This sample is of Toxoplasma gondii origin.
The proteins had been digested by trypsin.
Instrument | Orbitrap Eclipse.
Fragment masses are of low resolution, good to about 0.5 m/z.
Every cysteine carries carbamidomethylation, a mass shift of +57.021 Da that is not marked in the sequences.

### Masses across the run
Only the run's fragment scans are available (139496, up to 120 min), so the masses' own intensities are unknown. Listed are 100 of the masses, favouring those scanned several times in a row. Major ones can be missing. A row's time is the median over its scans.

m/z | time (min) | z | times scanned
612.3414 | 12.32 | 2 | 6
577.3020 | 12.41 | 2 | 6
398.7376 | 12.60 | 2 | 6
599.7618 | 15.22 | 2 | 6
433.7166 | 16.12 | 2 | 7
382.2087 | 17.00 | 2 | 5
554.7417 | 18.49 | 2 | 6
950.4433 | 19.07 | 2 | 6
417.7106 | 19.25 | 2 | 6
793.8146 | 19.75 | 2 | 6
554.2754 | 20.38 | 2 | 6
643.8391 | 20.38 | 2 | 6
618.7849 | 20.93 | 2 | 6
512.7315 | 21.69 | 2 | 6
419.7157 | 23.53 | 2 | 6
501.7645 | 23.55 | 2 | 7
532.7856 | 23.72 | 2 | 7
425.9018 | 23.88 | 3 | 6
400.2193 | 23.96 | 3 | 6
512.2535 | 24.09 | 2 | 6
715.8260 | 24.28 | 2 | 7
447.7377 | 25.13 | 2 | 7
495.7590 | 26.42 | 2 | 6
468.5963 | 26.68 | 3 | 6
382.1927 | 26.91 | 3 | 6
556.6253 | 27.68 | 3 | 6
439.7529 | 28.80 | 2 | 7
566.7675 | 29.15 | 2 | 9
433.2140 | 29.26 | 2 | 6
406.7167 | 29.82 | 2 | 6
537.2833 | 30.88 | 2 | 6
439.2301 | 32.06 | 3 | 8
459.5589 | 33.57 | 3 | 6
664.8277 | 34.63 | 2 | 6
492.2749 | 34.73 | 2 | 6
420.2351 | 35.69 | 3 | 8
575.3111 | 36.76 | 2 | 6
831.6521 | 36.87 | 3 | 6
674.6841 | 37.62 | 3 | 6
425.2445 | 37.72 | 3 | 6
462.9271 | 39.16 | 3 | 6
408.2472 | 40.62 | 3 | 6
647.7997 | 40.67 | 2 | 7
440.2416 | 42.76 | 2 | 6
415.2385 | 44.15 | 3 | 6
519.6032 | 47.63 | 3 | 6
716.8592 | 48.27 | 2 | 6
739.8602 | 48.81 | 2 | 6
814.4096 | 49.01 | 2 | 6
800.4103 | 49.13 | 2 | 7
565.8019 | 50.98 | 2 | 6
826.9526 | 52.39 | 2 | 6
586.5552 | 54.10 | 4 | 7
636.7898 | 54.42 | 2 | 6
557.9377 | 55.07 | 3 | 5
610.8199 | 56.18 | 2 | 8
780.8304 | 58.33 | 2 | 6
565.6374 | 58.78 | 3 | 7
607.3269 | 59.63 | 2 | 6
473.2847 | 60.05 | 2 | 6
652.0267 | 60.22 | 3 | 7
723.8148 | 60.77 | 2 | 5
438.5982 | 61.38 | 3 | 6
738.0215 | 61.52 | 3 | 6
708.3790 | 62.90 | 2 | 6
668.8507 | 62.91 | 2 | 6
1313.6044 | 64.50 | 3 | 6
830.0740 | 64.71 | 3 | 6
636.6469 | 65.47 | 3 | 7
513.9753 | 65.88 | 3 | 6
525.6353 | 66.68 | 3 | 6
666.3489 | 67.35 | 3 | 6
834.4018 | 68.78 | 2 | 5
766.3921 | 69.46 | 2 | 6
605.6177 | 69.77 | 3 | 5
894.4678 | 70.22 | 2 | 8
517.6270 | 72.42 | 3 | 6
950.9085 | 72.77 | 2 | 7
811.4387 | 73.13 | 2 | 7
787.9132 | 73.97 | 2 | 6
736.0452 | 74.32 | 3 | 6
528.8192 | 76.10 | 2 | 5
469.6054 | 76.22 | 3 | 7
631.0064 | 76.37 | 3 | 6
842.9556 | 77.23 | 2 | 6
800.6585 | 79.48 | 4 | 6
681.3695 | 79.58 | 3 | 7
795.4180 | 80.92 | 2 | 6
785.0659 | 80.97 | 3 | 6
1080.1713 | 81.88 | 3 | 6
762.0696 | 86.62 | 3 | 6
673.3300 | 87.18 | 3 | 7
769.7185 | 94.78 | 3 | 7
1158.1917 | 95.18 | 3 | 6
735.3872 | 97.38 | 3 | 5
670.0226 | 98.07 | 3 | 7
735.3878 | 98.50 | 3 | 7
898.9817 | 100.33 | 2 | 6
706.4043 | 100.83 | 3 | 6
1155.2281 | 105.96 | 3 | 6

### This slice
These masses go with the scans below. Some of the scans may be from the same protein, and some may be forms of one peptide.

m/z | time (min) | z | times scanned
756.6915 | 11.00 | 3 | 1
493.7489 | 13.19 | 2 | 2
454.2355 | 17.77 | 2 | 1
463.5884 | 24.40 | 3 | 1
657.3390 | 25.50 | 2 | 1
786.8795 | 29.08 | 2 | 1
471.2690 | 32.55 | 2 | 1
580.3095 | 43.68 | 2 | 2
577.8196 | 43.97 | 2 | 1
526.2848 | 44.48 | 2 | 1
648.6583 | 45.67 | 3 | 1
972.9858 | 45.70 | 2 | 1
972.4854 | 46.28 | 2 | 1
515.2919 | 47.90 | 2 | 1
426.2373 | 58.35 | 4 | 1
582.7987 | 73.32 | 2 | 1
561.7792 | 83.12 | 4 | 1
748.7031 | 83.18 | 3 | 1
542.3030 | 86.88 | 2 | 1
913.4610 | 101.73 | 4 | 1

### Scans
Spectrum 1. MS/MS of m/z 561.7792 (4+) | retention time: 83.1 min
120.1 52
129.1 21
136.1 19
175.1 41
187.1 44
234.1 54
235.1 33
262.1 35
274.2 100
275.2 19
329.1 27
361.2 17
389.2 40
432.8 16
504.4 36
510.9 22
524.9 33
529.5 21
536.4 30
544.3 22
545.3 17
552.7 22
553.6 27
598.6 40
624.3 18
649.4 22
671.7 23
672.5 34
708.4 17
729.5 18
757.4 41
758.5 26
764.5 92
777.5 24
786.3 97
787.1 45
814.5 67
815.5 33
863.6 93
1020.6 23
Top hit: DVNLKEDPHFFLDLGDDVR (very high)
Protein: Splicing factor, CC1 family protein (TGME49_312530, A0A125YMG0)
Interpreted peaks:
y(1): 175.1
y(2): 274.2
y(3): 389.2
y(4): 504.4
b(3): 329.1
b(7): 814.5
b(9)^2: 524.9
b(10)^2: 598.6
b(13)^2: 786.3
y(5)-NH3: 544.3
a(2): 187.1
a(9): 1020.6
imm. F: 120.1
b(7) isotope: 815.5

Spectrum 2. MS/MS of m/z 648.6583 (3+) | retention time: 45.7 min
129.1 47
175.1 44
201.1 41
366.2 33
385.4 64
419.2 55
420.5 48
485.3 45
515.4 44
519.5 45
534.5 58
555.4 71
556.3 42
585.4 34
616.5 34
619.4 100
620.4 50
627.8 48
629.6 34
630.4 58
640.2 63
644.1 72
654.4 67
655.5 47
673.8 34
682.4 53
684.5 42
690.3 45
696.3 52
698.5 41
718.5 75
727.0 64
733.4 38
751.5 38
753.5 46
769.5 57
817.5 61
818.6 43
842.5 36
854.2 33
Top hit: QQQQGGAAAESAVVSIPM[Oxidation]R (high)
Protein: Splicing factor, CC1 family protein (TGME49_312530, A0A125YMG0)
Interpreted peaks:
y(1): 175.1
y(3): 419.2
y(5): 619.4
y(6): 718.5
y(7): 817.5
b(3): 385.4
b(8): 769.5
b(10)^2: 485.3
y(5) isotope: 620.4

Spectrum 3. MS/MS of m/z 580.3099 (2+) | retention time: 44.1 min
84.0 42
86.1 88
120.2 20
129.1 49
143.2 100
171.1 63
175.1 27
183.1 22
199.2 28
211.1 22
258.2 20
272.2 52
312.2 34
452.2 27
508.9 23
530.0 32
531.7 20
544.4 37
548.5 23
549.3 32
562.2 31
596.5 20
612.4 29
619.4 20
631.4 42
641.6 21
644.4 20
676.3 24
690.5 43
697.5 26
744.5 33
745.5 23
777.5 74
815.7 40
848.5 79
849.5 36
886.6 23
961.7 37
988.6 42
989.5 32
Top hit: TPLASAAFEPR (very high)
Protein: Uncharacterized protein (TGME49_267650, S8EYV4)
Interpreted peaks:
y(1): 175.1
y(2): 272.2
y(4): 548.5
y(5): 619.4
y(6): 690.5
y(7): 777.5
y(8): 848.5
y(9): 961.7
y(10)^2: 530.0
b(2): 199.2
b(3): 312.2
b(7): 612.4
a(2): 171.1
imm. L/I: 86.1
imm. F: 120.2
y(8) isotope: 849.5

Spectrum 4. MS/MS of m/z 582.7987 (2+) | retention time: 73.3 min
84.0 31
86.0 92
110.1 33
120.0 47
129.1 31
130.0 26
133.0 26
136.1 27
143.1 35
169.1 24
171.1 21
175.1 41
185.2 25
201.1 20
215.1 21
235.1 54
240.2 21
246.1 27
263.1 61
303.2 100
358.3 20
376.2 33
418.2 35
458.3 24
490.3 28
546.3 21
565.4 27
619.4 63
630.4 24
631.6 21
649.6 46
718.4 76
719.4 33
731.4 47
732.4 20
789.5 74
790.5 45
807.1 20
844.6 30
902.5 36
Top hit: DFLAVEDLSR (very high)
Protein: Signal peptidase (TGRH88_040430, A0A7J6JYZ6)
Interpreted peaks:
y(1): 175.1
y(4): 490.3
y(5): 619.4
y(6): 718.4
y(7): 789.5
y(8): 902.5
b(2): 263.1
b(3): 376.2
b(5): 546.3
b(2)-NH3: 246.1
a(2): 235.1
y(3)-NH3 or b(3)-H2O: 358.3
imm. L/I: 86.0
imm. F: 120.0
y(6) isotope: 719.4

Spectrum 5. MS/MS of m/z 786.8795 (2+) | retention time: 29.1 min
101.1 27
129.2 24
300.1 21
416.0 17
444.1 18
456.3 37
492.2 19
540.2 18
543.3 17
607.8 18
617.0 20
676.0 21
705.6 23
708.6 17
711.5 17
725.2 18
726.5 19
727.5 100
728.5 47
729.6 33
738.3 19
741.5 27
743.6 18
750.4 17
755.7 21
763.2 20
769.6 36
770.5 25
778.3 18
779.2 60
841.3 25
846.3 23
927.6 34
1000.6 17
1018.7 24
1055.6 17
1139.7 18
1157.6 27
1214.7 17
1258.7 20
Top hit: VSQTDDSLPSSPPSR (very high)
Protein: Uncharacterized protein (TGME49_267650, S8EYV4)
Interpreted peaks:
y(4): 456.3
y(5): 543.3
y(7): 727.5
y(9): 927.6
y(11): 1157.6
y(12): 1258.7
b(12): 1214.7
precursor-H2O^2: 778.3
y(7) isotope: 728.5

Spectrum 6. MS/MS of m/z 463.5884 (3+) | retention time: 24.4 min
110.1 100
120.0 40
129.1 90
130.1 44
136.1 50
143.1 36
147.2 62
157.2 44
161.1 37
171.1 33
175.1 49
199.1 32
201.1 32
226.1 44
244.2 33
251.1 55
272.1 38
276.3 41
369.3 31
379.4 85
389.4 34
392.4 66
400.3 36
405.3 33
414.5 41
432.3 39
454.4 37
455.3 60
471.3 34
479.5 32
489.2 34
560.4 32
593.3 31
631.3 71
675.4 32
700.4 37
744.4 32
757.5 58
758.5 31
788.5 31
Top hit: TSAATAAALAAADRK (high)
Protein: Signal peptidase (TGRH88_040430, A0A7J6JYZ6)
Interpreted peaks:
y(1): 147.2
y(4): 489.2
y(5): 560.4
y(6): 631.3
y(7): 744.4
y(10)^2: 479.5
b(5): 432.3
y(1)-H2O: 129.1
a(2): 161.1

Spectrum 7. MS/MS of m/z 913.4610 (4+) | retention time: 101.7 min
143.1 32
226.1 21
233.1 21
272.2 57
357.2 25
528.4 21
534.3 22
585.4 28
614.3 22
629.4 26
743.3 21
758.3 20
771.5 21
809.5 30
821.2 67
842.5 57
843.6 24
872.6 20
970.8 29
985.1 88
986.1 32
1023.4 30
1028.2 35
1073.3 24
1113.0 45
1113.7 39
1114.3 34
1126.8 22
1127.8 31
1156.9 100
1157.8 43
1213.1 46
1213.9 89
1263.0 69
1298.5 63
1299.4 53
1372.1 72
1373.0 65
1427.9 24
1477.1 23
Top hit: AAEIEANPLFAVLSGLQDEAGKPELSETHVSGDAGK (high)
Protein: Uncharacterized protein (TGME49_267650, S8EYV4)
Interpreted peaks:
y(6): 534.3
y(20)^2: 1028.2
y(23)^2: 1156.9
y(23)^3: 771.5
y(24)^2: 1213.1
y(24)^3: 809.5
y(25)^2: 1263.0
y(26)^2: 1298.5
y(27)^2: 1372.1
y(29)^2: 1477.1
b(2): 143.1
b(3): 272.2
b(6): 585.4
b(11): 1127.8
a(4): 357.2
b(19)^2 or y(29)^3: 985.1
y(22)^2 or b(22)^2: 1113.0

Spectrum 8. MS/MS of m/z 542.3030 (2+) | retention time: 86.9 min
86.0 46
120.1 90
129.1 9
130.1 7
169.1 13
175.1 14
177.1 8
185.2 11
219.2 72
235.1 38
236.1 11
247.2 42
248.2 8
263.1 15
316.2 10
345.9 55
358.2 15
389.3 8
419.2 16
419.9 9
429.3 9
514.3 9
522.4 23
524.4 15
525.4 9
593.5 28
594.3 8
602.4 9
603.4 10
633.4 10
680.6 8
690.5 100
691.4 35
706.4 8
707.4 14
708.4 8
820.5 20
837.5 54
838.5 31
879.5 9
Top hit: FVFPAFLSR (very high)
Protein: PUB domain-containing protein (TGME49_271380, S8F1L6)
Interpreted peaks:
y(1): 175.1
y(4): 522.4
y(5): 593.5
y(6): 690.5
y(6)^2: 345.9
y(7): 837.5
y(7)^2: 419.2
b(2): 247.2
y(3)-NH3: 358.2
y(7)-NH3: 820.5
a(2): 219.2
imm. L/I: 86.0
y(5) isotope: 594.3
y(6) isotope: 691.4
y(7) isotope: 838.5

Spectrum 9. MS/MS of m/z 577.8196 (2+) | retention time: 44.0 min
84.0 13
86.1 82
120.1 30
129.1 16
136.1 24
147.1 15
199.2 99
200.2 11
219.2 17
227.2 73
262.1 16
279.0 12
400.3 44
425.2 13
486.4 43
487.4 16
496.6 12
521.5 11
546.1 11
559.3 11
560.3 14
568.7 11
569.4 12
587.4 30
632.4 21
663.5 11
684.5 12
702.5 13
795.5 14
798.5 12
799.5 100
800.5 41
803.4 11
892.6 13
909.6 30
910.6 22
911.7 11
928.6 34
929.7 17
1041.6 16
Top hit: ILEPDTPLEK (very high)
Protein: Immune mapped protein 2 N-terminal domain-containing protein (TGME49_225940, S8F0U5)
Interpreted peaks:
y(1): 147.1
y(4): 486.4
y(5): 587.4
y(6): 702.5
y(7): 799.5
y(7)^2: 400.3
y(8): 928.6
y(9): 1041.6
y(9)^2: 521.5
b(2): 227.2
y(1)-H2O: 129.1
y(6)-H2O: 684.5
a(2): 199.2
a(4): 425.2
precursor-H2O^2: 568.7
y(4) isotope: 487.4
y(7) isotope: 800.5
y(8) isotope: 929.7

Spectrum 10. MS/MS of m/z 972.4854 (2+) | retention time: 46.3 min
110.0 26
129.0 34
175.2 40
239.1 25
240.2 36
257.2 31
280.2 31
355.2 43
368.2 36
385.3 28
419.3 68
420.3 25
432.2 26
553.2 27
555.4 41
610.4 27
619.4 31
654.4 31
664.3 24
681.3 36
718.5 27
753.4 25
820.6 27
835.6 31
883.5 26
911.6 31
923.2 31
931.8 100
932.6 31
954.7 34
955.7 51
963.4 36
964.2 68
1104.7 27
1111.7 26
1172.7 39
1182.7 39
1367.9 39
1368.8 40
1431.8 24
Same neutral mass as scan 2, at another charge. The peaks in common include that scan's b(3), y(1), y(3), y(5) and y(6).
Top hit: QQQQGGAAAESAVVSIPM[Oxidation]R (high)
Protein: Splicing factor, CC1 family protein (TGME49_312530, A0A125YMG0)
Interpreted peaks:
y(1): 175.2
y(3): 419.3
y(5): 619.4
y(6): 718.5
y(10): 1104.7
y(15): 1431.8
b(2): 257.2
b(3): 385.3
b(2)-H2O: 239.1
b(2)-NH3: 240.2
b(3)-NH3: 368.2
b(5)-NH3: 553.2
b(6)-NH3: 610.4
b(7)-NH3: 681.3
precursor-H2O^2: 963.4
y(3) isotope: 420.3

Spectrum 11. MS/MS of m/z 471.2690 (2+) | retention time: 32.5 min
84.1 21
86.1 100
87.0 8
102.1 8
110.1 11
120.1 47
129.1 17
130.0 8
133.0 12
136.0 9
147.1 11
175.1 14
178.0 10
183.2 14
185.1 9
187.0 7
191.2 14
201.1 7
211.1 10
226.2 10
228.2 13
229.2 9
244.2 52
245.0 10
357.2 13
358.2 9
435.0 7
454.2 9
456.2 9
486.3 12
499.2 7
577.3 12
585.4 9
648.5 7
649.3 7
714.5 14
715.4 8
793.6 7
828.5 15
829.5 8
Top hit: INEVEIPK (very high)
Protein: Splicing factor, CC1 family protein (TGME49_312530, A0A125YMG0)
Interpreted peaks:
y(1): 147.1
y(2): 244.2
y(4): 486.3
y(5): 585.4
y(6): 714.5
y(7): 828.5
b(2): 228.2
b(4): 456.2
y(1)-H2O: 129.1
y(2)-H2O: 226.2
b(2)-NH3: 211.1
b(3) or y(3): 357.2
y(7) isotope: 829.5

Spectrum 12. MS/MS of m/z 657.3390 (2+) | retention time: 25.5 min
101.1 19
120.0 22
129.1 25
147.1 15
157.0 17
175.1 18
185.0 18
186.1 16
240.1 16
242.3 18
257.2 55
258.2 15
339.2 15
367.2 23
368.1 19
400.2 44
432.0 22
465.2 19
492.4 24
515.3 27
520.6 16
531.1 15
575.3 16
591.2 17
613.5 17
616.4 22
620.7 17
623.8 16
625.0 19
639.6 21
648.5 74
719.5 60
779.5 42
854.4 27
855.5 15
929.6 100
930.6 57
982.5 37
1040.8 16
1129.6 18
Top hit: QGAQPLGAVDETK (very high)
Protein: Splicing factor, CC1 family protein (TGME49_312530, A0A125YMG0)
Interpreted peaks:
y(1): 147.1
y(4): 492.4
y(5): 591.2
y(7): 719.5
y(9): 929.6
b(3): 257.2
y(1)-H2O: 129.1
b(3)-NH3: 240.1
b(4)-H2O: 367.2
b(5)-NH3: 465.2
a(1): 101.1
precursor-H2O^2: 648.5
y(9) isotope: 930.6

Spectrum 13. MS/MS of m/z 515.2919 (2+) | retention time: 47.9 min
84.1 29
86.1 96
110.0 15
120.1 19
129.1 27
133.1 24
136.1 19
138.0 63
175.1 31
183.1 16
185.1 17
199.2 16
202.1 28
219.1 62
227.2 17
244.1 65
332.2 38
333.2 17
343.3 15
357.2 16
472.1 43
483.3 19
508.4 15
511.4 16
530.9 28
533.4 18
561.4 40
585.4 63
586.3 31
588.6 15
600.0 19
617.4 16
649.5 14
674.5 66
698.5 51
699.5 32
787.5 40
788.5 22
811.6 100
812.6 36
Top hit: AM[Oxidation]LLLEAPR (very high)
Protein: Signal peptidase (TGRH88_040430, A0A7J6JYZ6)
Interpreted peaks:
y(1): 175.1
y(3): 343.3
y(4): 472.1
y(5): 585.4
y(6): 698.5
y(7): 811.6
b(2): 219.1
b(3): 332.2
imm. L/I: 86.1
y(5) isotope: 586.3
y(7) isotope: 812.6

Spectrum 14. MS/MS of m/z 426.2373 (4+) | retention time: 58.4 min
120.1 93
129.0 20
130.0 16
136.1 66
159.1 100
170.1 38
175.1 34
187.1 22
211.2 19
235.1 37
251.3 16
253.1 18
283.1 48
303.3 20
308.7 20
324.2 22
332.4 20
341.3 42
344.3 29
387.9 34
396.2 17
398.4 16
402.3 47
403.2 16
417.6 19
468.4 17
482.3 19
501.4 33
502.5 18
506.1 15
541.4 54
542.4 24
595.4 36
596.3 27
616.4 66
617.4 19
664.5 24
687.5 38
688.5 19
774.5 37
Top hit: DAIRPIDFSADVVKR (very high)
Protein: Signal peptidase (TGRH88_040430, A0A7J6JYZ6)
Interpreted peaks:
y(1): 175.1
y(2): 303.3
y(3): 402.3
y(4): 501.4
y(4)^2: 251.3
y(5): 616.4
y(6): 687.5
y(6)^2: 344.3
y(7): 774.5
y(7)^2: 387.9
y(12)^3: 468.4
y(13)^3: 506.1
b(2): 187.1
a(2): 159.1
imm. F: 120.1
y(3) isotope: 403.2
y(5) isotope: 617.4
y(6) isotope: 688.5

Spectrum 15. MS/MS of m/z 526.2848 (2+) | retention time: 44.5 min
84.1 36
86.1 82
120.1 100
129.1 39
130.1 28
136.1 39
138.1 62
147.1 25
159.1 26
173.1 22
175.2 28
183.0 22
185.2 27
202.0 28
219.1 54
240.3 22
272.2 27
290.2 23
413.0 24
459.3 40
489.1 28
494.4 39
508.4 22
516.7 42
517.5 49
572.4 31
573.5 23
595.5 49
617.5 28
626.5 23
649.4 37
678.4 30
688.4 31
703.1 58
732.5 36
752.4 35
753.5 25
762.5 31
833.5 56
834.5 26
Top hit: AM[Oxidation]ALNGIAFK (very high)
Protein: Splicing factor, CC1 family protein (TGME49_312530, A0A125YMG0)
Interpreted peaks:
y(1): 147.1
y(6): 649.4
y(7): 762.5
y(8): 833.5
b(2): 219.1
b(3): 290.2
y(1)-H2O: 129.1
b(3)-H2O: 272.2
precursor-H2O^2: 517.5
imm. L/I: 86.1
imm. F: 120.1
y(8) isotope: 834.5

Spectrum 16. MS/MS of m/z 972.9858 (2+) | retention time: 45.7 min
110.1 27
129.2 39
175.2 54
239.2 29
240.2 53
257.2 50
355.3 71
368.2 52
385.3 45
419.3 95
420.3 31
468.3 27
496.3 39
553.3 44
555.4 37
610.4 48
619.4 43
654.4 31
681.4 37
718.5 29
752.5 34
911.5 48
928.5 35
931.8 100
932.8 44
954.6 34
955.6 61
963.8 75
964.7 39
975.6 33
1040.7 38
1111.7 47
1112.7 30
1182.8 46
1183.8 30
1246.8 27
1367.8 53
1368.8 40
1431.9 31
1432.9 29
Top hit: QQQQGGAAAESAVVSIPM[Oxidation]R selected as M+1 (very high)
Protein: Splicing factor, CC1 family protein (TGME49_312530, A0A125YMG0)
Interpreted peaks:
y(1): 175.2
y(3): 419.3
y(5): 619.4
y(6): 718.5
y(9): 975.6
y(12): 1246.8
y(15): 1431.9
b(2): 257.2
b(3): 385.3
b(2)-H2O: 239.2
b(2)-NH3: 240.2
b(3)-NH3: 368.2
b(4)-NH3: 496.3
b(6)-NH3: 610.4
b(7)-NH3: 681.4
precursor-H2O^2: 963.8
y(3) isotope: 420.3
y(15) isotope: 1432.9

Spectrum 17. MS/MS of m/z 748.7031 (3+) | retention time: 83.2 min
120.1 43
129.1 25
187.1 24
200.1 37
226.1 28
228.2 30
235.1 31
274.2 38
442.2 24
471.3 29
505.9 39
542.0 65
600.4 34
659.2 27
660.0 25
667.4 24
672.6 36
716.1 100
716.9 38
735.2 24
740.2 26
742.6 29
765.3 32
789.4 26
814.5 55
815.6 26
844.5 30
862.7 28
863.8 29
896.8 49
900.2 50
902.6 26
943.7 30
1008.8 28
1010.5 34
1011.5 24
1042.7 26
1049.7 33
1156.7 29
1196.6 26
Top hit: DVNLKEDPHFFLDLGDDVR (high)
Protein: Splicing factor, CC1 family protein (TGME49_312530, A0A125YMG0)
Interpreted peaks:
y(2): 274.2
y(7): 789.4
y(8): 902.6
y(9): 1049.7
y(10): 1196.6
y(11)^2: 667.4
y(12)^2: 716.1
b(4): 442.2
b(7): 814.5
a(2): 187.1
imm. F: 120.1
b(7) isotope: 815.6

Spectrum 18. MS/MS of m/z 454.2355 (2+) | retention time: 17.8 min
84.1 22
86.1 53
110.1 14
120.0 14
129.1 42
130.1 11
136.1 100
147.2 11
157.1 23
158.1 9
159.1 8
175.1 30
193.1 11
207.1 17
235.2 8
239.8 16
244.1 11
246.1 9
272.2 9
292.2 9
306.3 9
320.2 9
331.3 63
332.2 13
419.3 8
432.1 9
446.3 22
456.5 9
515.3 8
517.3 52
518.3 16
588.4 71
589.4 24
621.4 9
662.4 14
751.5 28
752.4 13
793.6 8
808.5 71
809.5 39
Top hit: VGYAADGVR (very high)
Protein: Splicing factor, CC1 family protein (TGME49_312530, A0A125YMG0)
Interpreted peaks:
y(1): 175.1
y(3): 331.3
y(4): 446.3
y(5): 517.3
y(6): 588.4
y(7): 751.5
y(8): 808.5
b(2): 157.1
b(3): 320.2
a(2): 129.1
a(3): 292.2
imm. Y: 136.1
y(5) isotope: 518.3
y(6) isotope: 589.4
y(7) isotope: 752.4
y(8) isotope: 809.5

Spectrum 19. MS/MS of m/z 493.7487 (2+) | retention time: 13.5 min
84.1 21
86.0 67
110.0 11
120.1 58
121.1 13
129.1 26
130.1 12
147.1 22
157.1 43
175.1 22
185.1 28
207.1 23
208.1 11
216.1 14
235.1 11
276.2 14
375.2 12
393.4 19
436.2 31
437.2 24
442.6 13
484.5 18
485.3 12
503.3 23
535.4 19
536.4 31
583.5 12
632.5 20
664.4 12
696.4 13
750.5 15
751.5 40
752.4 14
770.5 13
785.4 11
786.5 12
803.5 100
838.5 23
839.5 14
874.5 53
Top hit: EAAADGPTVR (low)
Protein: Immune mapped protein 2 N-terminal domain-containing protein (TGME49_225940, S8F0U5), if the peptide is right
Interpreted peaks:
y(1): 175.1
y(3): 375.2
y(8): 786.5
y(1)-H2O: 157.1

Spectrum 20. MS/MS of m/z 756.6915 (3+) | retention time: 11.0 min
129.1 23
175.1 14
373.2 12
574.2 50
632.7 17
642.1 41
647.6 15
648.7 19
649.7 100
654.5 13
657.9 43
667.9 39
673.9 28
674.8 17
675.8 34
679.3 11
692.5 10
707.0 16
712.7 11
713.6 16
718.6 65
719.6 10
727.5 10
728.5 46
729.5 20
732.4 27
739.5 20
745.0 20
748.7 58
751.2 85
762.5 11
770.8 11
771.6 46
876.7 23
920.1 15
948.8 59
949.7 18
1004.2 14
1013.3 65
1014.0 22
Top hit: DKEGSTHRENEEKPVNNER (very high)
Protein: Splicing factor, CC1 family protein (TGME49_312530, A0A125YMG0)
Interpreted peaks:
y(1): 175.1
y(6): 728.5
y(11)^2: 679.3
y(14)^2: 876.7
y(15)^2: 920.1
y(16)^2: 948.8
y(16)^3: 632.7
y(17)^2: 1013.3
y(17)^3: 675.8
y(18)^3: 718.6
b(3): 373.2
b(11)^2: 642.1
b(12)^2: 707.0
b(13)^2: 770.8
y(6) isotope: 729.5

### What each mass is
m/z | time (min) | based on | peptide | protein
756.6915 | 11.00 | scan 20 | DKEGSTHRENEEKPVNNER | Splicing factor, CC1 family protein (A0A125YMG0)
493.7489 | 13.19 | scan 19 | EAAADGPTVR (uncertain) | Immune mapped protein 2 N-terminal domain-containing protein (S8F0U5), if the peptide is right
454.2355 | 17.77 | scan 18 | VGYAADGVR | Splicing factor, CC1 family protein (A0A125YMG0)
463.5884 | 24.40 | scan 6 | TSAATAAALAAADRK | Signal peptidase (A0A7J6JYZ6)
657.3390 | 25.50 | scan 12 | QGAQPLGAVDETK | Splicing factor, CC1 family protein (A0A125YMG0)
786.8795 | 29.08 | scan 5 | VSQTDDSLPSSPPSR | Uncharacterized protein (S8EYV4)
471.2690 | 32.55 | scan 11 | INEVEIPK | Splicing factor, CC1 family protein (A0A125YMG0)
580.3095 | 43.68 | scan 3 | TPLASAAFEPR | Uncharacterized protein (S8EYV4)
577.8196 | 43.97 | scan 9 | ILEPDTPLEK | Immune mapped protein 2 N-terminal domain-containing protein (S8F0U5)
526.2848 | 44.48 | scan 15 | AM[Oxidation]ALNGIAFK | Splicing factor, CC1 family protein (A0A125YMG0)
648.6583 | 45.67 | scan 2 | QQQQGGAAAESAVVSIPM[Oxidation]R | Splicing factor, CC1 family protein (A0A125YMG0)
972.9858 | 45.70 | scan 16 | QQQQGGAAAESAVVSIPM[Oxidation]R selected as M+1 | Splicing factor, CC1 family protein (A0A125YMG0)
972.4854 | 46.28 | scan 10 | QQQQGGAAAESAVVSIPM[Oxidation]R | Splicing factor, CC1 family protein (A0A125YMG0)
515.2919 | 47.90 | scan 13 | AM[Oxidation]LLLEAPR | Signal peptidase (A0A7J6JYZ6)
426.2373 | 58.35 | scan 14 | DAIRPIDFSADVVKR | Signal peptidase (A0A7J6JYZ6)
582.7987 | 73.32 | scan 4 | DFLAVEDLSR | Signal peptidase (A0A7J6JYZ6)
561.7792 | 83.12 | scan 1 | DVNLKEDPHFFLDLGDDVR | Splicing factor, CC1 family protein (A0A125YMG0)
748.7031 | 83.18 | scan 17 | DVNLKEDPHFFLDLGDDVR | Splicing factor, CC1 family protein (A0A125YMG0)
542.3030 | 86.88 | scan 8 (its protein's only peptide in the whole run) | FVFPAFLSR | PUB domain-containing protein (S8F1L6) (rests on one peptide)
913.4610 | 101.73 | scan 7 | AAEIEANPLFAVLSGLQDEAGKPELSETHVSGDAGK | Uncharacterized protein (S8EYV4)

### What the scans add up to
- Scans 1, 2, 10, 11, 12, 15, 16, 17, 18 and 20: 7 peptides of Splicing factor, CC1 family protein (TGME49_312530, A0A125YMG0). These scans cover residues 21-39, 276-285, 307-325, 353-360, 400-408, 457-469 and 550-568 of its 633 residues.
- Scans 3, 5 and 7: 3 peptides of Uncharacterized protein (TGME49_267650, S8EYV4). These scans cover residues 1230-1244 and 2189-2235 of its 3032 residues.
- Scans 4, 6, 13 and 14: 4 peptides of Signal peptidase (TGRH88_040430, A0A7J6JYZ6). These scans cover residues 192-206, 571-579, 624-638 and 1329-1338 of its 1859 residues.